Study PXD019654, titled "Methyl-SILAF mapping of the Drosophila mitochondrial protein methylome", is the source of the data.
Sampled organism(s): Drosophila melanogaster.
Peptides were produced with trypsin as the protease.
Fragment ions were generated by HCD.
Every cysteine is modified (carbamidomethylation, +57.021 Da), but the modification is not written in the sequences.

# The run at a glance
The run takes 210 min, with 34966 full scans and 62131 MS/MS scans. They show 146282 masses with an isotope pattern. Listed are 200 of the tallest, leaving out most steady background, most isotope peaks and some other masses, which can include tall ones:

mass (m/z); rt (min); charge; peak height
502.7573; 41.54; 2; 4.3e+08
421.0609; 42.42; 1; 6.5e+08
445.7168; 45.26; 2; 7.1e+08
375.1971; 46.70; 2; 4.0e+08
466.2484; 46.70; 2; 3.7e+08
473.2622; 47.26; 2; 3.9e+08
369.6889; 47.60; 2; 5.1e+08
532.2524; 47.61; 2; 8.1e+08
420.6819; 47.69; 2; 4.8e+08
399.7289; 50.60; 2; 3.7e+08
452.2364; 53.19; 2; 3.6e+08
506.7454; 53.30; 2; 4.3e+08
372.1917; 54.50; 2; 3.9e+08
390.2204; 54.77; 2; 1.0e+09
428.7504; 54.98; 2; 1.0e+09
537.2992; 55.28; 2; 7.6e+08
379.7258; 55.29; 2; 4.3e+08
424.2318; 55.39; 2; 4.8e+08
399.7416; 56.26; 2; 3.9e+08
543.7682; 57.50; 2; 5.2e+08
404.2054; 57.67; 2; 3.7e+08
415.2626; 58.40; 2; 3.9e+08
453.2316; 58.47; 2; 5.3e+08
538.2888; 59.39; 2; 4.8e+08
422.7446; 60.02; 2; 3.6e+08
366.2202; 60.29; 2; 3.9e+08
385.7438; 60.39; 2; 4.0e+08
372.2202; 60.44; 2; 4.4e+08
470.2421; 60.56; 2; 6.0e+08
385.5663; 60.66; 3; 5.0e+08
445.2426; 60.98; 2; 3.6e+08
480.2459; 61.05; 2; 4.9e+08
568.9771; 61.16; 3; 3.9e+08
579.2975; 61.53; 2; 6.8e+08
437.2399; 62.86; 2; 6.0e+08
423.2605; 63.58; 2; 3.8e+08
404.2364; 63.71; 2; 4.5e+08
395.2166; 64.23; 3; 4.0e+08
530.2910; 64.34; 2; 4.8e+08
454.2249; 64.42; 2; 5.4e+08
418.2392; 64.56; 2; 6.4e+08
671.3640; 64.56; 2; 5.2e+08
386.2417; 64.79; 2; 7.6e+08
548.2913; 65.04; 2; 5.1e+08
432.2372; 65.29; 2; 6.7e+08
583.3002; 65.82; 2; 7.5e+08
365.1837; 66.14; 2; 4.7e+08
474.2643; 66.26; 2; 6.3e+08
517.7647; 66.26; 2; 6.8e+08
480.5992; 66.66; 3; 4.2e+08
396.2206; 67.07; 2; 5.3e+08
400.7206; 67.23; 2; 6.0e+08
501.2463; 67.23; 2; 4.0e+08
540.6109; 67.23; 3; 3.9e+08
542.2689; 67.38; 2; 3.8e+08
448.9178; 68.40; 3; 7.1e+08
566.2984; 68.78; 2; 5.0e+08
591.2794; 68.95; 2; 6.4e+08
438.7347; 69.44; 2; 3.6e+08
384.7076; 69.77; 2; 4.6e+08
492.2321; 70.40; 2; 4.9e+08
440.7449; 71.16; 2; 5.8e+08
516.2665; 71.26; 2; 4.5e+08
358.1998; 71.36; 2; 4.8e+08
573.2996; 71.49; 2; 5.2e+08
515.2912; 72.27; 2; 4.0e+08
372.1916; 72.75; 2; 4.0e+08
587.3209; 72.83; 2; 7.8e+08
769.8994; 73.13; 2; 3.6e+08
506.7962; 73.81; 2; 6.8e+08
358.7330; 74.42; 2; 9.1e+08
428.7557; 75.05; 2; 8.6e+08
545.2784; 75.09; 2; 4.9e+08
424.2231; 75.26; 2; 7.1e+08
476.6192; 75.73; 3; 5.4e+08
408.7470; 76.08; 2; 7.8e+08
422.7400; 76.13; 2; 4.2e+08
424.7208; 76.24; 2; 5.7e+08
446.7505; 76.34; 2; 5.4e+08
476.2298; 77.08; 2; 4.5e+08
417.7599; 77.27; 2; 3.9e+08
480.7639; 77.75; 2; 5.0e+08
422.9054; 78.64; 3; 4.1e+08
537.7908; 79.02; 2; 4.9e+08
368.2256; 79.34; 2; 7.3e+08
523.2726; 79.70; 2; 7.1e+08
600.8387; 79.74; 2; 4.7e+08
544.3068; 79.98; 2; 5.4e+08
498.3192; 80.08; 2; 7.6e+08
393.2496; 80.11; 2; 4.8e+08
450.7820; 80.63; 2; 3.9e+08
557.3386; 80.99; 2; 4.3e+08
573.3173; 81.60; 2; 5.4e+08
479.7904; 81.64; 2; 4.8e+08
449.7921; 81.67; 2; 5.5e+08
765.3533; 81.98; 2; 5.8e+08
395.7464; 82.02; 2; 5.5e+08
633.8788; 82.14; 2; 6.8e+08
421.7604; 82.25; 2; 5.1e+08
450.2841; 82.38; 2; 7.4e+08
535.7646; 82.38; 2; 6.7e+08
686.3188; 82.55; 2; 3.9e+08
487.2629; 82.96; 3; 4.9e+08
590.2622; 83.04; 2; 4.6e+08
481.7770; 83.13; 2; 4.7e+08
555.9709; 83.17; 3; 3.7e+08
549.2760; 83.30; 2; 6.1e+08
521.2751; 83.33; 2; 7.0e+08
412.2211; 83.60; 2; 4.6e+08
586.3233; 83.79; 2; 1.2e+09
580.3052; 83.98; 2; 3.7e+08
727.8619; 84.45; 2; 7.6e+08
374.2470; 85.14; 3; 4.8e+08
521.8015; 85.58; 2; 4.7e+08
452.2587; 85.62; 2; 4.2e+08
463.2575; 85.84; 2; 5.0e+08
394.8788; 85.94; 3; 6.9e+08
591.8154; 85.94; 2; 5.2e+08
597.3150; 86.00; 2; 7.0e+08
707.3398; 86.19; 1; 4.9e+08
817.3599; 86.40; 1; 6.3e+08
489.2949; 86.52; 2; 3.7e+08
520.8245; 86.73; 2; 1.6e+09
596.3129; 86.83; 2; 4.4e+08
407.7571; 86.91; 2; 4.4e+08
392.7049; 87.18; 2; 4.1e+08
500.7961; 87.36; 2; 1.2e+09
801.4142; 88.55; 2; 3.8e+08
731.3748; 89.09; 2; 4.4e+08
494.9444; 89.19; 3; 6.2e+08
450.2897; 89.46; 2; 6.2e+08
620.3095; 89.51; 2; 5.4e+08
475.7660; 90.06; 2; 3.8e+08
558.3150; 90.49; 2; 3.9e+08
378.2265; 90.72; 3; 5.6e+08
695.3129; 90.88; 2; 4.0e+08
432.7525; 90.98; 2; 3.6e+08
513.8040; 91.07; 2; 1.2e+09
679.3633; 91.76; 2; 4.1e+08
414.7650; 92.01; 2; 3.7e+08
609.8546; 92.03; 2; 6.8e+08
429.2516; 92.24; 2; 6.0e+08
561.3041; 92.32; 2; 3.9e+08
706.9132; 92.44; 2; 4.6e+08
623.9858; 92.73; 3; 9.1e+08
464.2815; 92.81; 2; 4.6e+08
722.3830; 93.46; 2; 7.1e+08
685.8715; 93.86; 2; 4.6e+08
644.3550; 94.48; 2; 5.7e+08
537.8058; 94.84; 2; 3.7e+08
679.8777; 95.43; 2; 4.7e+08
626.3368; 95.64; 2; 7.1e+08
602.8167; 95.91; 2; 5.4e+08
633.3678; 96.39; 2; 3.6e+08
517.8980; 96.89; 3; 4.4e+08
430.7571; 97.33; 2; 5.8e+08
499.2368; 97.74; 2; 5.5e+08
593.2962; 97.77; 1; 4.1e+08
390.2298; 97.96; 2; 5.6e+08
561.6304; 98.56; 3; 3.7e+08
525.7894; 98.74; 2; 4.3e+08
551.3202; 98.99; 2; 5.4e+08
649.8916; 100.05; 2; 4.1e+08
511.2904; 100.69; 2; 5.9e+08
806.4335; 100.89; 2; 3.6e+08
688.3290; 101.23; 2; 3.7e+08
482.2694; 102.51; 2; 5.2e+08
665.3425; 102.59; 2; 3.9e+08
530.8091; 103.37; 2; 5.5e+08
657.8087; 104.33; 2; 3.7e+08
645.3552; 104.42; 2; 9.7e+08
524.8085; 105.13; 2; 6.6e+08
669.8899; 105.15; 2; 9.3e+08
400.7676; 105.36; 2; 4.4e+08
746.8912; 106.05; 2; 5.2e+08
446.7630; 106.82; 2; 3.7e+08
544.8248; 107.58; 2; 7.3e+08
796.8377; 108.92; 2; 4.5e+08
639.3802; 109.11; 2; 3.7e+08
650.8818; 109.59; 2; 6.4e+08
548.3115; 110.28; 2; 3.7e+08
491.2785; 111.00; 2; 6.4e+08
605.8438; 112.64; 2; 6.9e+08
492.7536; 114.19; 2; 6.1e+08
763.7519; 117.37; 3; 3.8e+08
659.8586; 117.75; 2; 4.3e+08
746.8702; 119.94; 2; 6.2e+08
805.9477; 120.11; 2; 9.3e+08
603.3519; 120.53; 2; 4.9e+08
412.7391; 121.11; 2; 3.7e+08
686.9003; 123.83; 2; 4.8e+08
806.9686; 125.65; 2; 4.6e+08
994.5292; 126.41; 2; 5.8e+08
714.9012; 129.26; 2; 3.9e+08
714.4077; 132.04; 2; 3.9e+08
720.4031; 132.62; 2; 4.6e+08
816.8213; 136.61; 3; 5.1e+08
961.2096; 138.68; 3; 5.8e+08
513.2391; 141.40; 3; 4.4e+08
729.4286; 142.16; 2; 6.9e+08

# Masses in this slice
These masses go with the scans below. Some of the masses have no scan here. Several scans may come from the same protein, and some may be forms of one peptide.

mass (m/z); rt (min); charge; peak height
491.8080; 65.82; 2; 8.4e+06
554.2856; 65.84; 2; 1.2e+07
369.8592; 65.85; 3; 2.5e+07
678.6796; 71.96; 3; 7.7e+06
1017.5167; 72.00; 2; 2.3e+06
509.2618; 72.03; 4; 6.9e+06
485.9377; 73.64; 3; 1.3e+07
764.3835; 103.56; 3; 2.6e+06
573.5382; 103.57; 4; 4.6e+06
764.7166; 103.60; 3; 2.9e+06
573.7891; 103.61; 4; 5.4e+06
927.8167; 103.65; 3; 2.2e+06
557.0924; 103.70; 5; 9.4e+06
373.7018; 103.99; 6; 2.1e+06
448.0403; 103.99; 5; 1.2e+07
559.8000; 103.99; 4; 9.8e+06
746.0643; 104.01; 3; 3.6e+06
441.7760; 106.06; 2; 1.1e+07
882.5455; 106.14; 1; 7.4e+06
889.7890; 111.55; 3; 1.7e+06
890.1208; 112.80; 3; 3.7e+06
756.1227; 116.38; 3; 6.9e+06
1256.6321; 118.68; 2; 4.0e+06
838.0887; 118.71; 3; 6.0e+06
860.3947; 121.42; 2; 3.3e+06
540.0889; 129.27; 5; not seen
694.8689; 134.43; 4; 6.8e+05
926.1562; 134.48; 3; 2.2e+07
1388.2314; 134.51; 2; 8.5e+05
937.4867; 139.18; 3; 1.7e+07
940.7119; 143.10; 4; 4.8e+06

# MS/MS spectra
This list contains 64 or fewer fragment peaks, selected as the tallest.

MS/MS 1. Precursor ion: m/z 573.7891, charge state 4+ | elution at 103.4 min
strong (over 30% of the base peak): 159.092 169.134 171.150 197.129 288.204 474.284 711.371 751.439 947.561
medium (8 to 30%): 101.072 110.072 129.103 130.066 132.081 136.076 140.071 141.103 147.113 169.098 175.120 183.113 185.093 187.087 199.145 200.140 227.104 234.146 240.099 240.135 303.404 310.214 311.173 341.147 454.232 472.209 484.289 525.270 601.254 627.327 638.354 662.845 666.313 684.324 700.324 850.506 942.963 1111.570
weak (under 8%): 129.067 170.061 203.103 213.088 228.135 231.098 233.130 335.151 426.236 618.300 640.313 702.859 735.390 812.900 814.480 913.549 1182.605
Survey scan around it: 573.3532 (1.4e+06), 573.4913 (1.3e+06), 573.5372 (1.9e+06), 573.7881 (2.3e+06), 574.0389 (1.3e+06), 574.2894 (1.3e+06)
Best candidate: ETPENLWPAAAYNVNHHLSK isolated at M+1 - confident, 99%
Protein: Beta-lactamase-like protein 2 homolog (CG12375, Q9VLS9)
Labelled peaks: 110.072 (H immonium), 129.103 (y(1)-H2O), 136.076 (Y immonium), 147.113 (y(1)), 159.092 (W immonium), 203.103 (a(2)), 213.088 (b(2)-H2O), 231.098 (b(2)), 234.146 (y(2)), 240.135 (PAA internal), 311.173 (PAAA internal), 341.147 (PEN internal), 454.232 (PENL internal), 484.289 (y(4)), 627.327 (y(11)++), 640.313 (PENLW internal), 662.845 (y(12)++), 666.313 (b(6)-H2O), 684.324 (b(6)), 702.859 (y(13)-NH3++), 711.371 (y(13)++), 735.390 (y(6)), 1111.570 (y(9)), 1182.605 (y(10))

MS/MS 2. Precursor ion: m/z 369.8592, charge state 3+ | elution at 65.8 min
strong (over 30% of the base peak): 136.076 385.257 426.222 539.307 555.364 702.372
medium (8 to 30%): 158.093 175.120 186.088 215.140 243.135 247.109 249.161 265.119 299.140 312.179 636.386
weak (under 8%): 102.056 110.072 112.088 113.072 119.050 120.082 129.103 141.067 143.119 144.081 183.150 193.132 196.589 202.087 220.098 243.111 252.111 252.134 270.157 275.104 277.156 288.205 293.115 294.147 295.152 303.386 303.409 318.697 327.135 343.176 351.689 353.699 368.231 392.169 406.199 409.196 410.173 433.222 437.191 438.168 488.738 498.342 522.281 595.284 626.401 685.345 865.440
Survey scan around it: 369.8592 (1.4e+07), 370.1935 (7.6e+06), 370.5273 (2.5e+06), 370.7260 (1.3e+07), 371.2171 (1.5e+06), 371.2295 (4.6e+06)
Best candidate: IEYYINHR - confident, 99%
Protein: Beta-lactamase-like protein 2 homolog (CG12375, Q9VLS9)
Labelled peaks: 102.056 (E immonium), 110.072 (H immonium), 112.088 (R-NH3 immonium), 136.076 (Y immonium), 158.093 (y(1)-NH3), 175.120 (y(1)), 215.140 (a(2)), 243.135 (b(2)), 249.161 (YI-CO internal), 252.111 (NH internal), 265.119 (EY-CO internal), 270.157 (y(4)++), 275.104 (EY-H2O internal), 277.156 (YI internal), 293.115 (EY internal), 295.152 (y(2)-NH3), 299.140 (YY-CO internal), 312.179 (y(2)), 327.135 (YY internal), 343.176 (y(5)-NH3++), 351.689 (y(5)++), 406.199 (b(3)), 409.196 (y(3)-NH3), 426.222 (y(3)), 433.222 (y(6)++), 488.738 (y(7)-H2O++), 522.281 (y(4)-NH3), 539.307 (y(4)), 685.345 (y(5)-NH3), 702.372 (y(5)), 865.440 (y(6))
Probable co-eluting peptide: NAGLPIR (2+), giving 186.088 (b(2)), 243.111 (b(3)), 288.205 (y(2)), 385.257 (y(3)), 498.342 (y(4)), 555.364 (y(5)), 626.401 (y(6))

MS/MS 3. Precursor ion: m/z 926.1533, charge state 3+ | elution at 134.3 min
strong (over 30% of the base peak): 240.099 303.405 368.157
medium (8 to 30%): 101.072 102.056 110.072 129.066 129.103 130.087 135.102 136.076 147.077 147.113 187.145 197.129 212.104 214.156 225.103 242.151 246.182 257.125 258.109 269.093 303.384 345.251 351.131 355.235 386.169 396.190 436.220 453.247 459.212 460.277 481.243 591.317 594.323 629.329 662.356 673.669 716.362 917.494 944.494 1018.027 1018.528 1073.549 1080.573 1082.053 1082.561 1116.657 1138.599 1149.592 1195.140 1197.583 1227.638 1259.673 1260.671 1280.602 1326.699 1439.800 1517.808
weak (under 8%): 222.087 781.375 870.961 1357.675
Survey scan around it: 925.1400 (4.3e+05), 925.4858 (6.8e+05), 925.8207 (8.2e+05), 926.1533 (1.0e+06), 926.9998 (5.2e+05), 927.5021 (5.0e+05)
Best candidate: EQQILQFFVQRPNENLQAMDVVK isolated at M+2 - confident, 99%
Protein: Beta-lactamase-like protein 2 homolog (CG12375, Q9VLS9)
Labelled peaks: 101.072 (Q immonium), 102.056 (a(1)), 129.103 (y(1)-H2O), 130.087 (y(1)-NH3), 147.113 (y(1)), 212.104 (PN internal), 214.156 (QI-CO internal), 240.099 (b(2)-H2O), 242.151 (QI internal), 246.182 (y(2)), 257.125 (QQ internal), 258.109 (b(2)), 345.251 (y(3)), 355.235 (QIL internal), 368.157 (b(3)-H2O), 386.169 (b(3)), 460.277 (y(4)), 481.243 (b(4)-H2O), 591.317 (y(5)), 594.323 (b(5)-H2O), 662.356 (y(6)), 870.961 (y(15)++), 944.494 (y(16)++), 1018.027 (y(17)++), 1018.528 (y(17)++ isotope), 1073.549 (y(18)-NH3++), 1082.053 (y(18)++), 1082.561 (y(18)++ isotope), 1138.599 (y(19)++), 1195.140 (y(20)++), 1357.675 (y(12))

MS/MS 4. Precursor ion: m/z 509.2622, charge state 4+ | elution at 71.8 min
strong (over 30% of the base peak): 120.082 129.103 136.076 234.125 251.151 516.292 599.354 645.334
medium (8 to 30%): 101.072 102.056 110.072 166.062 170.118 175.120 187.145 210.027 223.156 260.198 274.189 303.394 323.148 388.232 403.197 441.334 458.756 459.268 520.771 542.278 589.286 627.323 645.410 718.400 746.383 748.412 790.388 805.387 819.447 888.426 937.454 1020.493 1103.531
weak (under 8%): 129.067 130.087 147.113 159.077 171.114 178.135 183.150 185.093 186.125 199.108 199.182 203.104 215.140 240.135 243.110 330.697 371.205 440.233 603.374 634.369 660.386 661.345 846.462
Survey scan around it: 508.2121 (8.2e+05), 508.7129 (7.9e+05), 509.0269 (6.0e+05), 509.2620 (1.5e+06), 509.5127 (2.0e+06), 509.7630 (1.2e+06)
Best candidate: LHPLAHNQEFTTEGANVR - confident, 99%
Protein: Beta-lactamase-like protein 2 homolog (CG12375, Q9VLS9)
Labelled peaks: 101.072 (Q immonium), 102.056 (E immonium), 110.072 (H immonium), 120.082 (F immonium), 175.120 (y(1)), 223.156 (a(2)), 243.110 (GAN internal), 251.151 (b(2)), 274.189 (y(2)), 323.148 (AHN internal), 371.205 (y(3)-NH3), 388.232 (y(3)), 459.268 (y(4)), 516.292 (y(5)), 520.771 (b(9)++), 627.323 (y(6)-H2O), 645.334 (y(6)), 661.345 (PLAHNQ internal), 746.383 (y(7))

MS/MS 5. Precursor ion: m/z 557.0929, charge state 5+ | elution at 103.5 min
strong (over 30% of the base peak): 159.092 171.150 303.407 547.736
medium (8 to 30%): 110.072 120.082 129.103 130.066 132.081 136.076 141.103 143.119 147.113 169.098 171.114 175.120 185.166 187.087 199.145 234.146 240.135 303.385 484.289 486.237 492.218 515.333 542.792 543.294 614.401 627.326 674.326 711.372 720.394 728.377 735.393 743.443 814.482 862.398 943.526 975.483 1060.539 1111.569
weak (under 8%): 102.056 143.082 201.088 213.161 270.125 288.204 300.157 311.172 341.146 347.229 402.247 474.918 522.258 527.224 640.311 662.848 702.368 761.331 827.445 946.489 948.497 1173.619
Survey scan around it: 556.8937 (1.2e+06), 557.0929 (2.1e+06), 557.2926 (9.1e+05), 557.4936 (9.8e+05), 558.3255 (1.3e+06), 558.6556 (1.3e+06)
Best candidate: VVYKETPENLWPAAAYNVNHHLSK isolated at M+1 - confident, 99%
Protein: Beta-lactamase-like protein 2 homolog (CG12375, Q9VLS9)
Labelled peaks: 102.056 (E immonium), 110.072 (H immonium), 129.103 (y(1)-H2O), 136.076 (Y immonium), 147.113 (y(1)), 159.092 (W immonium), 171.150 (a(2)), 199.145 (b(2)), 234.146 (y(2)), 240.135 (PAA internal), 311.172 (PAAA internal), 341.146 (PEN internal), 347.229 (y(3)), 484.289 (y(4)), 522.258 (b(9)-NH3++), 627.326 (y(11)++), 640.311 (PENLW internal), 662.848 (y(12)++), 702.368 (y(13)-H2O++), 711.372 (y(13)++), 720.394 (b(6)), 735.393 (y(6)), 946.489 (b(8)), 948.497 (y(8)), 1060.539 (b(9)), 1111.569 (y(9)), 1173.619 (b(10))

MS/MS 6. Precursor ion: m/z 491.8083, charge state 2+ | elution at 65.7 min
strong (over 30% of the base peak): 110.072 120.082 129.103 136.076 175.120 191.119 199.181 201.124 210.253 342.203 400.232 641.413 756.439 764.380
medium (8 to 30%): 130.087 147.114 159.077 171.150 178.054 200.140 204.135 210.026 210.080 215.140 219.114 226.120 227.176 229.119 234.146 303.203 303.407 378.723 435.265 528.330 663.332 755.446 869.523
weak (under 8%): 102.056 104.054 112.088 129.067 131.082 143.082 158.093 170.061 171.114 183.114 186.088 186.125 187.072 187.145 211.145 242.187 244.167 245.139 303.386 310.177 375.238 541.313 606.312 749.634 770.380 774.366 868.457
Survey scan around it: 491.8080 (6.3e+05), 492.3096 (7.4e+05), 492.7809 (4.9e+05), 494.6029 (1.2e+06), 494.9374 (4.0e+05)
Best candidate: ILDIKPQR - confident, 99%
Protein: Beta-lactamase-like protein 2 homolog (CG12375, Q9VLS9)
Labelled peaks: 112.088 (R-NH3 immonium), 158.093 (y(1)-NH3), 175.120 (y(1)), 199.181 (a(2)), 227.176 (b(2)), 342.203 (b(3)), 378.723 (y(6)++), 400.232 (y(3)), 435.265 (y(7)++), 528.330 (y(4)), 641.413 (y(5)), 756.439 (y(6)), 869.523 (y(7))

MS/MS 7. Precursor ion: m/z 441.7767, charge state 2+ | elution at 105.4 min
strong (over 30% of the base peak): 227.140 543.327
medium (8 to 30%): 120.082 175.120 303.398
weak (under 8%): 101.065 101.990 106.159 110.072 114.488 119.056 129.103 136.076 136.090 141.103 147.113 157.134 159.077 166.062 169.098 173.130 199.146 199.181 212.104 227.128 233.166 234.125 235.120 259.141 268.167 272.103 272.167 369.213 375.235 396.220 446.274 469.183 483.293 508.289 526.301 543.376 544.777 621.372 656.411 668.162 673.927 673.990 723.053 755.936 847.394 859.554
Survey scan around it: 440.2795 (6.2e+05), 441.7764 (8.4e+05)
Best candidate: [+42.0106]-ALIPAVTR - confident, 99%
Protein: Beta-lactamase-like protein 2 homolog (CG12375, Q9VLS9)
Labelled peaks: 141.103 (PA-CO internal), 169.098 (PA internal), 175.120 (y(1)), 199.146 (a(2)), 227.140 (b(2)), 259.141 (y(2)-NH3), 268.167 (PAV internal), 272.167 (y(5)++), 369.213 (PAVT internal), 375.235 (y(3)), 446.274 (y(4)), 526.301 (y(5)-NH3), 543.327 (y(5)), 656.411 (y(6))

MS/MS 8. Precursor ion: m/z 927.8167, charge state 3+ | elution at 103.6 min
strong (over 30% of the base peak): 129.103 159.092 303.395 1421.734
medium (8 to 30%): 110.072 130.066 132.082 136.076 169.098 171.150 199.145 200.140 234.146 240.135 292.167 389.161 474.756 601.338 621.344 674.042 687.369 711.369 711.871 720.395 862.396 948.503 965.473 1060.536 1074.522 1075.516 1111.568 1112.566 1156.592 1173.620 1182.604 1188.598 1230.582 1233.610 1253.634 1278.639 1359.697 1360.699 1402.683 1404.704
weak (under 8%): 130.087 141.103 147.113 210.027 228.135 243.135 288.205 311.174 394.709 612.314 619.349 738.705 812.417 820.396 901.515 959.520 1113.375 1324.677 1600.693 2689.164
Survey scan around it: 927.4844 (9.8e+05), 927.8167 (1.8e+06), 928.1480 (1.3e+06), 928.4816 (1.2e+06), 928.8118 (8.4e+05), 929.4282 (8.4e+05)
Best candidate: VVYKETPENLWPAAAYNVNHHLSK isolated at M+1 - confident, 99%
Protein: Beta-lactamase-like protein 2 homolog (CG12375, Q9VLS9)
Labelled peaks: 110.072 (H immonium), 129.103 (y(1)-H2O), 130.087 (y(1)-NH3), 136.076 (Y immonium), 141.103 (PA-CO internal), 147.113 (y(1)), 159.092 (W immonium), 169.098 (PA internal), 171.150 (a(2)), 199.145 (b(2)), 200.140 (NL-CO internal), 228.135 (NL internal), 234.146 (y(2)), 240.135 (PAA internal), 292.167 (YK internal), 311.174 (y(5)++), 474.756 (y(8)++), 601.338 (b(5)-H2O), 619.349 (b(5)), 621.344 (y(5)), 711.369 (y(13)++), 711.871 (y(13)++ isotope), 720.395 (b(6)), 948.503 (y(8)), 965.473 (b(17)-NH3++), 1060.536 (b(9)), 1111.568 (y(9)), 1112.566 (y(9) isotope), 1156.592 (b(10)-NH3), 1173.620 (b(10)), 1182.604 (y(10)), 1253.634 (y(11)), 1324.677 (y(12)), 1359.697 (b(11)), 1360.699 (b(11) isotope), 1404.704 (y(13)-NH3), 1421.734 (y(13))

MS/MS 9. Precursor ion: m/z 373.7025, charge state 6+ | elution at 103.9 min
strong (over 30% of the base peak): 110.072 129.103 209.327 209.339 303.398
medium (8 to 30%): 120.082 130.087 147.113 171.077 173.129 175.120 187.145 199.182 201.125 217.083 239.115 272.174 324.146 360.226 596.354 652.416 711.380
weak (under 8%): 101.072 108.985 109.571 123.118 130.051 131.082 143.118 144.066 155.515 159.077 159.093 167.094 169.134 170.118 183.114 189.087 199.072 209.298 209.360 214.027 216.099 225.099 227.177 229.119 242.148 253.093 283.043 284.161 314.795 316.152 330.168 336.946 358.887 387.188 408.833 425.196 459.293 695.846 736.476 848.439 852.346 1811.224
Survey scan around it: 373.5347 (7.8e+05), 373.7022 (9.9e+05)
Best candidate: ASIDTILLTHWHHDHVGGVK isolated at M+1 - fairly confident, 90%
Protein: Beta-lactamase-like protein 2 homolog (CG12375, Q9VLS9)
Labelled peaks: 110.072 (H immonium), 129.103 (y(1)-H2O), 130.087 (y(1)-NH3), 131.082 (a(2)), 147.113 (y(1)), 159.077 (b(2)), 159.093 (W immonium), 316.152 (SID internal), 330.168 (IDT internal), 360.226 (y(4)), 387.188 (b(4)), 425.196 (THW internal), 459.293 (y(5)), 596.354 (y(6)), 711.380 (y(7)), 848.439 (y(8))

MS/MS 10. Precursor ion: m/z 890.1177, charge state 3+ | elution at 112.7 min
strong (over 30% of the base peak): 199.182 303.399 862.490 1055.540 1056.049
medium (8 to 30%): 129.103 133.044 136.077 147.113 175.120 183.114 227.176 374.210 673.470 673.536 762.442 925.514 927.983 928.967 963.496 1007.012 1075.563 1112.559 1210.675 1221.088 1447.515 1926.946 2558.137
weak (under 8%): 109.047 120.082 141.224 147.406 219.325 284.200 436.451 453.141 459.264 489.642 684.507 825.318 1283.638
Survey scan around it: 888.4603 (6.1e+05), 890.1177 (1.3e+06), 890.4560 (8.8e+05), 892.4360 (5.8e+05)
Best candidate: ILGCNPSAMTLQGTNTYLLGSGSRR isolated at M+1 - fairly confident, 90%
Protein: Beta-lactamase-like protein 2 homolog (CG12375, Q9VLS9)
Labelled peaks: 133.044 (C(cam) immonium), 136.077 (Y immonium), 175.120 (y(1)), 199.182 (a(2)), 227.176 (b(2)), 284.200 (b(3)), 927.983 (y(17)++), 963.496 (y(18)++), 1007.012 (y(19)++), 1055.540 (y(20)++), 1056.049 (y(20)++ isotope), 1112.559 (y(21)++), 1221.088 (y(23)++)

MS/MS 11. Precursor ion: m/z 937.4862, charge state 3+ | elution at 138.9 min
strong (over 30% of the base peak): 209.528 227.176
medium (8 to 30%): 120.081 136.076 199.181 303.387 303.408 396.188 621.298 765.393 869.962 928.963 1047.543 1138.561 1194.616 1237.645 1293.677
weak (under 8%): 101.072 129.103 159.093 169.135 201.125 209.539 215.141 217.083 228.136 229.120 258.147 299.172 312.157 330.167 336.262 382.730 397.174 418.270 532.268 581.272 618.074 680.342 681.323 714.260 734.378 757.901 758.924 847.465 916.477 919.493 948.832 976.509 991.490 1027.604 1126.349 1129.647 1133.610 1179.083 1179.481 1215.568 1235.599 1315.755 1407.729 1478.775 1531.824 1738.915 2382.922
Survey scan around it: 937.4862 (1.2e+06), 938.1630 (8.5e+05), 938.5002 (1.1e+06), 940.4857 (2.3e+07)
Best candidate: ILIDTGDEDVPQYIAHLGDVLQQEK isolated at M+1 - fairly confident, 90%
Protein: Beta-lactamase-like protein 2 homolog (CG12375, Q9VLS9)
Labelled peaks: 101.072 (Q immonium), 129.103 (y(1)-H2O), 136.076 (Y immonium), 199.181 (a(2)), 227.176 (b(2)), 258.147 (y(2)-H2O), 312.157 (DVP internal), 330.167 (IDT internal), 532.268 (y(4)), 869.962 (y(15)++), 916.477 (y(8)), 919.493 (y(16)++), 1194.616 (b(22)-H2O++), 1235.599 (y(22)++), 1237.645 (y(11)), 1738.915 (y(15))

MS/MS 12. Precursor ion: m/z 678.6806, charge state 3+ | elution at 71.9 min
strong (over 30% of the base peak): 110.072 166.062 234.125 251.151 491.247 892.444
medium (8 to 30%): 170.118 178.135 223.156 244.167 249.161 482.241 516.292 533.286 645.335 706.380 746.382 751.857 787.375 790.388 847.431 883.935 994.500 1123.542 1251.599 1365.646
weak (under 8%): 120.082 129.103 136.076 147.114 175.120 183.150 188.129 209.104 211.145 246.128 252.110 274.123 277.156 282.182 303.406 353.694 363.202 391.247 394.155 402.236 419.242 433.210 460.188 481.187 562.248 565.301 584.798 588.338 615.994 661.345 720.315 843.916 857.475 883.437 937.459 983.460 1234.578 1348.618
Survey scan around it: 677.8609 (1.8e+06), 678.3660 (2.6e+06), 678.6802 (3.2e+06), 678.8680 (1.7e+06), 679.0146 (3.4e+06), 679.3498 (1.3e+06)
Same neutral mass as scan 4, at another charge and at about the same time. Shared peaks include scan 4's b(2), y(1), y(5), y(6) and y(7).
Best candidate: LHPLAHNQEFTTEGANVR - confident, 99%
Protein: Beta-lactamase-like protein 2 homolog (CG12375, Q9VLS9)
Labelled peaks: 110.072 (H immonium), 120.082 (F immonium), 175.120 (y(1)), 183.150 (PL-CO internal), 209.104 (AH internal), 211.145 (PL internal), 223.156 (a(2)), 251.151 (b(2)), 252.110 (HN internal), 282.182 (PLA internal), 419.242 (HPLA internal), 516.292 (y(5)), 533.286 (PLAHN internal), 645.335 (y(6)), 661.345 (PLAHNQ internal), 746.382 (y(7)), 751.857 (y(13)++), 787.375 (y(14)++), 843.916 (y(15)++), 847.431 (y(8)), 883.437 (y(16)-H2O++), 883.935 (y(16)-NH3++), 892.444 (y(16)++), 994.500 (y(9)), 1123.542 (y(10)), 1234.578 (y(11)-NH3), 1251.599 (y(11)), 1348.618 (y(12)-NH3), 1365.646 (y(12))

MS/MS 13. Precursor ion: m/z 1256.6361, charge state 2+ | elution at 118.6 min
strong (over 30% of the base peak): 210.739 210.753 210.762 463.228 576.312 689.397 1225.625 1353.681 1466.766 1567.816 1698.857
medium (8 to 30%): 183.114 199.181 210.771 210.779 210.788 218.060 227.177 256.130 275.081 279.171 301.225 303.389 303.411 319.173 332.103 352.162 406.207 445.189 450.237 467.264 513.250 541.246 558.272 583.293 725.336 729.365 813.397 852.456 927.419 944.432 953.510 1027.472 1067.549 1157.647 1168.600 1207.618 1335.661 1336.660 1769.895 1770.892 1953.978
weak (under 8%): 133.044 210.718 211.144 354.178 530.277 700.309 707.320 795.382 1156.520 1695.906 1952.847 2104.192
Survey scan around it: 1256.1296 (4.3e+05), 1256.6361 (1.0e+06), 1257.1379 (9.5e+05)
Best candidate: ILGCNPSAMTLQGTNTYLLGSGSR isolated at M+1 - fairly confident, 90%
Protein: Beta-lactamase-like protein 2 homolog (CG12375, Q9VLS9)
Labelled peaks: 133.044 (C(cam) immonium), 199.181 (a(2)), 218.060 (GC internal), 227.177 (b(2)), 256.130 (PSA internal), 275.081 (CN internal), 319.173 (y(3)), 332.103 (GCN internal), 406.207 (y(4)), 445.189 (LGCN internal), 463.228 (y(5)), 530.277 (a(5)), 541.246 (b(5)-NH3), 558.272 (b(5)), 576.312 (y(6)), 689.397 (y(7)), 725.336 (b(7)-NH3), 795.382 (b(8)-H2O), 813.397 (b(8)), 852.456 (y(8)), 927.419 (b(9)-NH3), 944.432 (b(9)), 953.510 (y(9)), 1027.472 (b(10)-H2O), 1067.549 (y(10)), 1168.600 (y(11)), 1207.618 (y(12)-H2O), 1225.625 (y(12)), 1335.661 (y(13)-H2O), 1336.660 (y(13)-NH3), 1353.681 (y(13)), 1466.766 (y(14)), 1567.816 (y(15)), 1698.857 (y(16)), 1769.895 (y(17)), 1770.892 (y(17) isotope), 1953.978 (y(19))

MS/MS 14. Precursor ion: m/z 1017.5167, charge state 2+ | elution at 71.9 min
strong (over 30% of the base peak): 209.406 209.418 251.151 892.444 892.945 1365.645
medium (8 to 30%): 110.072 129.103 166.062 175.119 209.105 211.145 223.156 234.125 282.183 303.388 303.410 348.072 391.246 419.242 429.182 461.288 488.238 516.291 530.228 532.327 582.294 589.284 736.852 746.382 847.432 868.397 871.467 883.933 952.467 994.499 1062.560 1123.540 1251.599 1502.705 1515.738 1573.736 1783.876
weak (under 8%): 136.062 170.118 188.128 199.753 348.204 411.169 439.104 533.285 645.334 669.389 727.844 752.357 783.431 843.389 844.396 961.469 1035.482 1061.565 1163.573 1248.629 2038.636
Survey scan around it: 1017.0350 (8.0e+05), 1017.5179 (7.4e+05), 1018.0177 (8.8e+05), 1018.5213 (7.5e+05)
Same neutral mass as scan 4, at another charge and at about the same time. The peaks in common include scan 4's b(2), y(1), y(5), y(6) and y(7).
Best candidate: LHPLAHNQEFTTEGANVR - confident, 99%
Protein: Beta-lactamase-like protein 2 homolog (CG12375, Q9VLS9)
Labelled peaks: 110.072 (H immonium), 175.119 (y(1)), 209.105 (AH internal), 211.145 (PL internal), 223.156 (a(2)), 251.151 (b(2)), 282.183 (PLA internal), 348.204 (b(3)), 419.242 (HPLA internal), 461.288 (b(4)), 516.291 (y(5)), 532.327 (b(5)), 533.285 (PLAHN internal), 645.334 (y(6)), 669.389 (b(6)), 746.382 (y(7)), 783.431 (b(7)), 847.432 (y(8)), 883.933 (y(16)-NH3++), 892.444 (y(16)++), 892.945 (y(16)++ isotope), 952.467 (y(17)-NH3++), 994.499 (y(9)), 1123.540 (y(10)), 1251.599 (y(11)), 1365.645 (y(12)), 1502.705 (y(13)), 1573.736 (y(14)), 1783.876 (y(16))

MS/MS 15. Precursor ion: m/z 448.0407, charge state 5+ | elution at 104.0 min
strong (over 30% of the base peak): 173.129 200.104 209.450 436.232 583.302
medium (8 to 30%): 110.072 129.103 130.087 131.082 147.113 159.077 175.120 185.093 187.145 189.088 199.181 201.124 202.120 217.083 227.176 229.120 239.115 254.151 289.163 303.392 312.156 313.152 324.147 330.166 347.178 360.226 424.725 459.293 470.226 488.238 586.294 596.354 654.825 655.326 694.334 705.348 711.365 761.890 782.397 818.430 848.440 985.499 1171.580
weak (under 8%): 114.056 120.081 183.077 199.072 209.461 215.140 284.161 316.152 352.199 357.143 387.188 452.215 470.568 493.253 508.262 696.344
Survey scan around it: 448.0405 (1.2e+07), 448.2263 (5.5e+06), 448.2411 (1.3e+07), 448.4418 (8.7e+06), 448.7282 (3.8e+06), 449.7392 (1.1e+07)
Best candidate: ASIDTILLTHWHHDHVGGVK - confident, 99%
Protein: Beta-lactamase-like protein 2 homolog (CG12375, Q9VLS9)
Labelled peaks: 110.072 (H immonium), 129.103 (y(1)-H2O), 130.087 (y(1)-NH3), 131.082 (a(2)), 147.113 (y(1)), 159.077 (b(2)), 173.129 (SI-CO internal), 187.145 (TI-CO internal), 189.088 (DT-CO internal), 199.072 (DT-H2O internal), 199.181 (IL-CO internal), 201.124 (SI internal), 215.140 (TI internal), 217.083 (DT internal), 227.176 (IL internal), 229.120 (ID internal), 239.115 (TH internal), 254.151 (b(3)-H2O), 312.156 (IDT-H2O internal), 316.152 (SID internal), 324.147 (HW internal), 330.166 (IDT internal), 352.199 (LTH internal), 360.226 (y(4)), 387.188 (b(4)), 424.725 (y(8)++), 459.293 (y(5)), 470.226 (b(5)-H2O), 470.568 (y(12)+++), 488.238 (b(5)), 493.253 (y(9)++), 508.262 (y(13)+++), 586.294 (y(10)++), 596.354 (y(6)), 654.825 (y(11)++), 655.326 (y(11)++ isotope), 696.344 (y(12)-H2O++), 705.348 (y(12)++), 761.890 (y(13)++), 818.430 (y(14)++), 848.440 (y(8)), 985.499 (y(9)), 1171.580 (y(10))

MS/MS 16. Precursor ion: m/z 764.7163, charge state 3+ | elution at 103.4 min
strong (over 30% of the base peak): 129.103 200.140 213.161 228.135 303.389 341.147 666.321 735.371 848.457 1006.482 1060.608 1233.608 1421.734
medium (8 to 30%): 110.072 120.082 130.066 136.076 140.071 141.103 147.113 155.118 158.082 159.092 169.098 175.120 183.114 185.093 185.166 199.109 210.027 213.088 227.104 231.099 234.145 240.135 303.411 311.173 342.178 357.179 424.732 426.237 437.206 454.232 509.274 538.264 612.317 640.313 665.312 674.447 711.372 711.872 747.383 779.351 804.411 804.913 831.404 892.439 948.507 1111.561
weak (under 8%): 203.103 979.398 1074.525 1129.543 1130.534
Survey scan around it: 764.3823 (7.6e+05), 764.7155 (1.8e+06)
Best candidate: ETPENLWPAAAYNVNHHLSK isolated at M+1 - fairly confident, 90%
Protein: Beta-lactamase-like protein 2 homolog (CG12375, Q9VLS9)
Labelled peaks: 110.072 (H immonium), 129.103 (y(1)-H2O), 136.076 (Y immonium), 147.113 (y(1)), 159.092 (W immonium), 203.103 (a(2)), 213.088 (b(2)-H2O), 231.099 (b(2)), 234.145 (y(2)), 711.372 (y(13)++), 711.872 (y(13)++ isotope), 804.411 (y(14)++), 804.913 (y(14)++ isotope), 948.507 (y(8)), 1111.561 (y(9)), 1421.734 (y(13))

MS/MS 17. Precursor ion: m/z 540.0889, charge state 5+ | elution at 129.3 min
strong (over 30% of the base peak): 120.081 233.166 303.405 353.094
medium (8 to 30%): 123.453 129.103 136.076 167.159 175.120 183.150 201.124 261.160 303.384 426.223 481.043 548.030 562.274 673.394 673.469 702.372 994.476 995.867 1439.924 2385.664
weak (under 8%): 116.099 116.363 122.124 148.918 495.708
Best candidate: IFPGHGNVIEEPIGKIEYYINHR isolated at M+1 - tentative, 60%
Protein: Beta-lactamase-like protein 2 homolog (CG12375, Q9VLS9), if the peptide is right
Labelled peaks: 120.081 (F immonium), 136.076 (Y immonium), 175.120 (y(1)), 233.166 (a(2)), 261.160 (b(2)), 426.223 (y(3)), 562.274 (PGHGNV internal), 702.372 (y(5)), 994.476 (y(7))

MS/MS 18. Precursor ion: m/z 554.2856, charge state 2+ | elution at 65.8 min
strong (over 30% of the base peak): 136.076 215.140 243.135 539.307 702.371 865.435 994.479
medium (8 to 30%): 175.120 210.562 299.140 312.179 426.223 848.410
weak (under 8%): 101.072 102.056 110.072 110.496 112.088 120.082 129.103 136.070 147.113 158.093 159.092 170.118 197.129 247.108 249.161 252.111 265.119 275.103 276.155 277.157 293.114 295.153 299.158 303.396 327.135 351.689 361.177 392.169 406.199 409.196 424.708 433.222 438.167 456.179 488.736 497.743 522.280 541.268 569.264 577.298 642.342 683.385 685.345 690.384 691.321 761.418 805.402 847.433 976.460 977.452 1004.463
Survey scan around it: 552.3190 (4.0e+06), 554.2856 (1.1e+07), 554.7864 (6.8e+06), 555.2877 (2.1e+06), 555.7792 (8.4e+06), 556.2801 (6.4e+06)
The same neutral mass as scan 2, at another charge and at about the same time. The peaks in common include that scan's y(1), y(2), y(3), y(4), y(5), y(5)++, y(6) and y(6)++.
Best candidate: IEYYINHR - confident, 99%
Protein: Beta-lactamase-like protein 2 homolog (CG12375, Q9VLS9)
Labelled peaks: 102.056 (E immonium), 110.072 (H immonium), 112.088 (R-NH3 immonium), 136.076 (Y immonium), 158.093 (y(1)-NH3), 175.120 (y(1)), 215.140 (a(2)), 243.135 (b(2)), 249.161 (YI-CO internal), 252.111 (NH internal), 265.119 (EY-CO internal), 275.103 (EY-H2O internal), 277.157 (YI internal), 293.114 (EY internal), 295.153 (y(2)-NH3), 299.140 (YY-CO internal), 312.179 (y(2)), 327.135 (YY internal), 351.689 (y(5)++), 406.199 (b(3)), 409.196 (y(3)-NH3), 424.708 (y(6)-NH3++), 426.223 (y(3)), 433.222 (y(6)++), 438.167 (EYY-H2O internal), 456.179 (EYY internal), 488.736 (y(7)-H2O++), 497.743 (y(7)++), 522.280 (y(4)-NH3), 539.307 (y(4)), 541.268 (a(4)), 569.264 (b(4)), 685.345 (y(5)-NH3), 702.371 (y(5)), 848.410 (y(6)-NH3), 865.435 (y(6)), 976.460 (y(7)-H2O), 977.452 (y(7)-NH3), 994.479 (y(7))

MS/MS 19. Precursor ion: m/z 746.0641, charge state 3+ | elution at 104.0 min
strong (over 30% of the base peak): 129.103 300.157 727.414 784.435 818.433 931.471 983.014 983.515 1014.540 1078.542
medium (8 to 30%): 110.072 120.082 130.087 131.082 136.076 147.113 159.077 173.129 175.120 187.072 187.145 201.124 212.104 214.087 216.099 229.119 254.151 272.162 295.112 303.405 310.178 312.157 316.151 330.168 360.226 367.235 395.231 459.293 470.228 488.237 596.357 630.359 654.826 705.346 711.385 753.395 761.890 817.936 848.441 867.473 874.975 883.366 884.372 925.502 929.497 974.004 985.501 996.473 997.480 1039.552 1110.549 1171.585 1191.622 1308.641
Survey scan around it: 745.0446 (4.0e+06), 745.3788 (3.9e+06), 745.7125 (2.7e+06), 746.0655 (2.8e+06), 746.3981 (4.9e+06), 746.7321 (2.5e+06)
Same neutral mass as scan 15, in a different charge state and at about the same time. Recurring here: that scan's y(6), y(8), y(9), y(10), y(11)++, y(12)++, y(13)++ and y(14)++.
Best candidate: ASIDTILLTHWHHDHVGGVK - confident, 99%
Protein: Beta-lactamase-like protein 2 homolog (CG12375, Q9VLS9)
Labelled peaks: 110.072 (H immonium), 129.103 (y(1)-H2O), 130.087 (y(1)-NH3), 131.082 (a(2)), 147.113 (y(1)), 159.077 (b(2)), 254.151 (b(3)-H2O), 272.162 (b(3)), 312.157 (IDT-H2O internal), 316.151 (SID internal), 330.168 (IDT internal), 360.226 (y(4)), 459.293 (y(5)), 470.228 (b(5)-H2O), 488.237 (b(5)), 596.357 (y(6)), 654.826 (y(11)++), 705.346 (y(12)++), 711.385 (y(7)), 761.890 (y(13)++), 818.433 (y(14)++), 848.441 (y(8)), 874.975 (y(15)++), 925.502 (y(16)++), 974.004 (y(17)-H2O++), 983.014 (y(17)++), 983.515 (y(17)++ isotope), 985.501 (y(9)), 1039.552 (y(18)++), 1171.585 (y(10)), 1308.641 (y(11))

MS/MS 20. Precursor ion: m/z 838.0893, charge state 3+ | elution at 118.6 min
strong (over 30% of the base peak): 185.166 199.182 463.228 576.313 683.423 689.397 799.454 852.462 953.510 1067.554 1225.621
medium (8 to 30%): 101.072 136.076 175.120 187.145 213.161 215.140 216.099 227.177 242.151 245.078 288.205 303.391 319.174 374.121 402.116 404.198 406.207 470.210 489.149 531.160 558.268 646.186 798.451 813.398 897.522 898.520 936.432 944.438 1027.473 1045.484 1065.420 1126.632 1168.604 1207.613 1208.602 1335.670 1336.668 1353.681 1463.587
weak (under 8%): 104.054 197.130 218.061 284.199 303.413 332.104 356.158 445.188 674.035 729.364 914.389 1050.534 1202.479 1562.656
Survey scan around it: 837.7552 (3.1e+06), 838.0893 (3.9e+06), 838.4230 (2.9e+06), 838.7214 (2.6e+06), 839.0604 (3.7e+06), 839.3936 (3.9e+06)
Best candidate: ILGCNPSAMTLQGTNTYLLGSGSR isolated at M+1 - confident, 99%
Protein: Beta-lactamase-like protein 2 homolog (CG12375, Q9VLS9)
Labelled peaks: 101.072 (Q immonium), 104.054 (M immonium), 136.076 (Y immonium), 175.120 (y(1)), 187.145 (TL-CO internal), 197.130 (TL-H2O internal), 199.182 (a(2)), 215.140 (TL internal), 216.099 (TN internal), 218.061 (GC internal), 227.177 (b(2)), 242.151 (LQ internal), 284.199 (b(3)), 319.174 (y(3)), 332.104 (GCN internal), 406.207 (y(4)), 445.188 (LGCN internal), 463.228 (y(5)), 558.268 (b(5)), 576.313 (y(6)), 689.397 (y(7)), 813.398 (b(8)), 852.462 (y(8)), 944.438 (b(9)), 953.510 (y(9)), 1027.473 (b(10)-H2O), 1045.484 (b(10)), 1050.534 (y(10)-NH3), 1067.554 (y(10)), 1168.604 (y(11)), 1207.613 (y(12)-H2O), 1208.602 (y(12)-NH3), 1225.621 (y(12)), 1335.670 (y(13)-H2O), 1336.668 (y(13)-H2O isotope), 1353.681 (y(13))

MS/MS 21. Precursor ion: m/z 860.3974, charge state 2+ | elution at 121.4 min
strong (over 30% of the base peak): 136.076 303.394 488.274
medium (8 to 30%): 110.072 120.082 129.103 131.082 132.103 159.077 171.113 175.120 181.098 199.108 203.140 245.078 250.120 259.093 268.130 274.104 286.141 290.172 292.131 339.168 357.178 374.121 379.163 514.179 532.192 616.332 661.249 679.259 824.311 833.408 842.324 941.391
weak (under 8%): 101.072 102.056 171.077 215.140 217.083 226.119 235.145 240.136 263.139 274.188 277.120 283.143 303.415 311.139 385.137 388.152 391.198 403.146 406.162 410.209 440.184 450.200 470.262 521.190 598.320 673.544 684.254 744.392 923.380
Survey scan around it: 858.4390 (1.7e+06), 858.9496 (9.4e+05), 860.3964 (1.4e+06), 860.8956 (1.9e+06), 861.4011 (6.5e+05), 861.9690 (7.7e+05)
Best candidate: SADEEFYVYQPTSAL - confident, 99%
Protein: Beta-lactamase-like protein 2 homolog (CG12375, Q9VLS9)
Labelled peaks: 101.072 (Q immonium), 102.056 (E immonium), 120.082 (F immonium), 131.082 (a(2)), 132.103 (y(1)), 136.076 (Y immonium), 159.077 (b(2)), 171.113 (PT-CO internal), 181.098 (PT-H2O internal), 199.108 (PT internal), 203.140 (y(2)), 217.083 (DE-CO internal), 226.119 (QP internal), 235.145 (YV-CO internal), 245.078 (DE internal), 259.093 (EE internal), 263.139 (YV internal), 268.130 (PTS-H2O internal), 274.104 (b(3)), 277.120 (EF internal), 283.143 (FY-CO internal), 286.141 (PTS internal), 290.172 (y(3)), 292.131 (YQ internal), 311.139 (FY internal), 357.178 (PTSA internal), 374.121 (DEE internal), 385.137 (b(4)-H2O), 388.152 (EEF-H2O internal), 391.198 (VYQ internal), 403.146 (b(4)), 406.162 (EEF internal), 410.209 (FYV internal), 440.184 (EFY internal), 470.262 (y(5)-H2O), 488.274 (y(5)), 514.179 (b(5)-H2O), 521.190 (DEEF internal), 532.192 (b(5)), 598.320 (y(6)-H2O), 616.332 (y(6)), 661.249 (b(6)-H2O), 679.259 (b(6)), 824.311 (b(7)-H2O), 842.324 (b(7)), 923.380 (b(8)-H2O), 941.391 (b(8))

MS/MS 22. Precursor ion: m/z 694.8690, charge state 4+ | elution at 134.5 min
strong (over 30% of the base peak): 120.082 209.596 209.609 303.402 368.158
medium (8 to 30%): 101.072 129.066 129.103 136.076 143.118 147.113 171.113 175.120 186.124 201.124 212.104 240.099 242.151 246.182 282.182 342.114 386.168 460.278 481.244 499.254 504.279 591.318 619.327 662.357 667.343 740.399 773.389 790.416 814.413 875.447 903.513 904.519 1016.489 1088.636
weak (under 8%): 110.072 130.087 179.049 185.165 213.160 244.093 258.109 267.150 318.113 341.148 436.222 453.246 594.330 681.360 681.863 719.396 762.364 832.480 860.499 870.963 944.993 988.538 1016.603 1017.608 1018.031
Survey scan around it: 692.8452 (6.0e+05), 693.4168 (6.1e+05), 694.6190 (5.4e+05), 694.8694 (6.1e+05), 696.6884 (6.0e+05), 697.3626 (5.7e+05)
Best candidate: EQQILQFFVQRPNENLQAMDVVK isolated at M+2 - confident, 99%
Protein: Beta-lactamase-like protein 2 homolog (CG12375, Q9VLS9)
Labelled peaks: 101.072 (Q immonium), 120.082 (F immonium), 129.103 (y(1)-H2O), 130.087 (y(1)-NH3), 147.113 (y(1)), 240.099 (b(2)-H2O), 246.182 (y(2)), 258.109 (b(2)), 318.113 (AMD internal), 341.148 (PNE internal), 368.158 (b(3)-H2O), 386.168 (b(3)), 460.278 (y(4)), 481.244 (b(4)-H2O), 499.254 (b(4)), 591.318 (y(5)), 594.330 (b(5)-H2O), 662.357 (y(6)), 740.399 (b(6)), 773.389 (y(7)-NH3), 790.416 (y(7)), 870.963 (y(15)++), 1018.031 (y(17)++)

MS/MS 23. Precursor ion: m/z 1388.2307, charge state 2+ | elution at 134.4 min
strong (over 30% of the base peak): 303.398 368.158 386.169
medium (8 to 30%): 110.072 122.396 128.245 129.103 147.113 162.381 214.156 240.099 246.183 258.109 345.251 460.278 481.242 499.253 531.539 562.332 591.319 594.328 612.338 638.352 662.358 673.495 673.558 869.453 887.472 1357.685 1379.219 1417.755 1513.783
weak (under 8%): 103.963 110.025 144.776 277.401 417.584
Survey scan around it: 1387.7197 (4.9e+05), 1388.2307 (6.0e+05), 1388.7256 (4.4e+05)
Best candidate: EQQILQFFVQRPNENLQAMDVVK isolated at M+1 - confident, 99%
Protein: Beta-lactamase-like protein 2 homolog (CG12375, Q9VLS9)
Labelled peaks: 129.103 (y(1)-H2O), 147.113 (y(1)), 240.099 (b(2)-H2O), 246.183 (y(2)), 258.109 (b(2)), 345.251 (y(3)), 368.158 (b(3)-H2O), 386.169 (b(3)), 460.278 (y(4)), 481.242 (b(4)-H2O), 499.253 (b(4)), 591.319 (y(5)), 594.328 (b(5)-H2O), 612.338 (b(5)), 662.358 (y(6)), 869.453 (b(7)-H2O), 887.472 (b(7)), 1357.685 (y(12)), 1379.219 (p-NH3++), 1417.755 (b(11)), 1513.783 (y(13))

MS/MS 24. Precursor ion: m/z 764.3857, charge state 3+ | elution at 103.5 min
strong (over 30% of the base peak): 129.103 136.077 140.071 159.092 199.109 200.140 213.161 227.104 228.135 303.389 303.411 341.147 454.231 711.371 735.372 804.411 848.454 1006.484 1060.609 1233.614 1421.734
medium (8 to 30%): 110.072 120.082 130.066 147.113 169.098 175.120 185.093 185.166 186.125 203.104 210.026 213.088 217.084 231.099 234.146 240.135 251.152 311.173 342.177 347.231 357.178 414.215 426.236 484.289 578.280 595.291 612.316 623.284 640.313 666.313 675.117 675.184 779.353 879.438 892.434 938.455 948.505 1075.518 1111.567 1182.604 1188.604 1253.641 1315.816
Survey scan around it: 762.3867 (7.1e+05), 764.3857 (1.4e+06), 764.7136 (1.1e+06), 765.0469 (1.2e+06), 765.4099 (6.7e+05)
Best candidate: ETPENLWPAAAYNVNHHLSK - confident, 99%
Protein: Beta-lactamase-like protein 2 homolog (CG12375, Q9VLS9)
Labelled peaks: 110.072 (H immonium), 129.103 (y(1)-H2O), 136.077 (Y immonium), 147.113 (y(1)), 159.092 (W immonium), 203.104 (a(2)), 213.088 (b(2)-H2O), 231.099 (b(2)), 234.146 (y(2)), 240.135 (PAA internal), 311.173 (PAAA internal), 341.147 (PEN internal), 347.231 (y(3)), 357.178 (ENL internal), 414.215 (NLW internal), 454.231 (PENL internal), 484.289 (y(4)), 640.313 (PENLW internal), 666.313 (b(6)-H2O), 711.371 (y(13)++), 804.411 (y(14)++), 948.505 (y(8)), 1111.567 (y(9)), 1182.604 (y(10)), 1253.641 (y(11)), 1421.734 (y(13))

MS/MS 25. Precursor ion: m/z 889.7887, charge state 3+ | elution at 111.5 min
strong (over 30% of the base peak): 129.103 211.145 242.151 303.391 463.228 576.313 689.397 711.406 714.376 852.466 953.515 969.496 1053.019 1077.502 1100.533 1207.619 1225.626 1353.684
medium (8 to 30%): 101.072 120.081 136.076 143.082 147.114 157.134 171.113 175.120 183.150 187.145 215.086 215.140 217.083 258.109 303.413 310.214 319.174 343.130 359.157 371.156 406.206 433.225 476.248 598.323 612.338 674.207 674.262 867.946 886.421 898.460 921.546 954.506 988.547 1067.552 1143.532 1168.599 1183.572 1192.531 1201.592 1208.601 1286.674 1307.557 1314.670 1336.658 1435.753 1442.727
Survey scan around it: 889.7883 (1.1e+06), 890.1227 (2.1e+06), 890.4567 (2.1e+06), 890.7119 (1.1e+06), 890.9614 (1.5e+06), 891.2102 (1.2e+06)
Best candidate: RILGCNPSAMTLQGTNTYLLGSGSR - confident, 99%
Protein: Beta-lactamase-like protein 2 homolog (CG12375, Q9VLS9)
Labelled peaks: 101.072 (Q immonium), 136.076 (Y immonium), 171.113 (LG internal), 175.120 (y(1)), 187.145 (TL-CO internal), 215.140 (TL internal), 242.151 (LQ internal), 319.174 (y(3)), 406.206 (y(4)), 463.228 (y(5)), 476.248 (b(9)-H2O++), 576.313 (y(6)), 689.397 (y(7)), 714.376 (b(6)), 852.466 (y(8)), 898.460 (b(8)), 953.515 (y(9)), 969.496 (b(9)), 1067.552 (y(10)), 1100.533 (b(10)), 1168.599 (y(11)), 1183.572 (b(11)-H2O), 1201.592 (b(11)), 1207.619 (y(12)-H2O), 1208.601 (y(12)-NH3), 1225.626 (y(12)), 1286.674 (a(12)), 1314.670 (b(12)), 1336.658 (y(13)-NH3), 1353.684 (y(13)), 1442.727 (b(13))

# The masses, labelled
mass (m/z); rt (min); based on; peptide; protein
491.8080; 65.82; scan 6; ILDIKPQR; CG12375
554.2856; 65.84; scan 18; IEYYINHR; CG12375
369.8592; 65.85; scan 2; IEYYINHR; CG12375
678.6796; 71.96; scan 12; LHPLAHNQEFTTEGANVR; CG12375
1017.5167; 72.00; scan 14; LHPLAHNQEFTTEGANVR; CG12375
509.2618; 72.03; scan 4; LHPLAHNQEFTTEGANVR; CG12375
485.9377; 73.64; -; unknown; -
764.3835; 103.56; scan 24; ETPENLWPAAAYNVNHHLSK; CG12375
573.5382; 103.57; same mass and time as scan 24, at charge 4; ETPENLWPAAAYNVNHHLSK; CG12375
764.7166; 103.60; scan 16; ETPENLWPAAAYNVNHHLSK isolated at M+1; CG12375
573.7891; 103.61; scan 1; ETPENLWPAAAYNVNHHLSK isolated at M+1; CG12375
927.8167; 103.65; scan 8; VVYKETPENLWPAAAYNVNHHLSK isolated at M+1; CG12375
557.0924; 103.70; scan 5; VVYKETPENLWPAAAYNVNHHLSK isolated at M+1; CG12375
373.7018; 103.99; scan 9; ASIDTILLTHWHHDHVGGVK isolated at M+1; CG12375
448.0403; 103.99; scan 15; ASIDTILLTHWHHDHVGGVK; CG12375
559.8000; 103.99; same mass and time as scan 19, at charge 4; ASIDTILLTHWHHDHVGGVK; CG12375
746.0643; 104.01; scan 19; ASIDTILLTHWHHDHVGGVK; CG12375
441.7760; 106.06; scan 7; [+42.0106]-ALIPAVTR; CG12375
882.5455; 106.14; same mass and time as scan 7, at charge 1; [+42.0106]-ALIPAVTR; CG12375
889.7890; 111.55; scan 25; RILGCNPSAMTLQGTNTYLLGSGSR; CG12375
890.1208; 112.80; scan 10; ILGCNPSAMTLQGTNTYLLGSGSRR isolated at M+1; CG12375
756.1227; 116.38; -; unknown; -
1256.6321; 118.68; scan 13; ILGCNPSAMTLQGTNTYLLGSGSR isolated at M+1; CG12375
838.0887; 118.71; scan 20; ILGCNPSAMTLQGTNTYLLGSGSR isolated at M+1; CG12375
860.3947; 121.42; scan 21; SADEEFYVYQPTSAL; CG12375
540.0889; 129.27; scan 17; IFPGHGNVIEEPIGKIEYYINHR isolated at M+1 (uncertain); CG12375, if the peptide is right
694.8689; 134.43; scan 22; EQQILQFFVQRPNENLQAMDVVK isolated at M+2; CG12375
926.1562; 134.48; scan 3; EQQILQFFVQRPNENLQAMDVVK isolated at M+2; CG12375
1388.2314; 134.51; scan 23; EQQILQFFVQRPNENLQAMDVVK isolated at M+1; CG12375
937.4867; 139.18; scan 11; ILIDTGDEDVPQYIAHLGDVLQQEK isolated at M+1; CG12375
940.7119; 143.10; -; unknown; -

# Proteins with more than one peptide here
- Scans 1, 2, 3, 4, 5, 6, 7, 8, 9, 10, 11, 12, 13, 14, 15, 16, 18, 19, 20, 21, 22, 23, 24 and 25: 13 peptides of Beta-lactamase-like protein 2 homolog (CG12375, Q9VLS9). These scans cover residues 2-9, 16-86, 121-138, 186-193, 209-216, 220-266 and 278-292 of its 292 residues. Scan 17 may belong here too.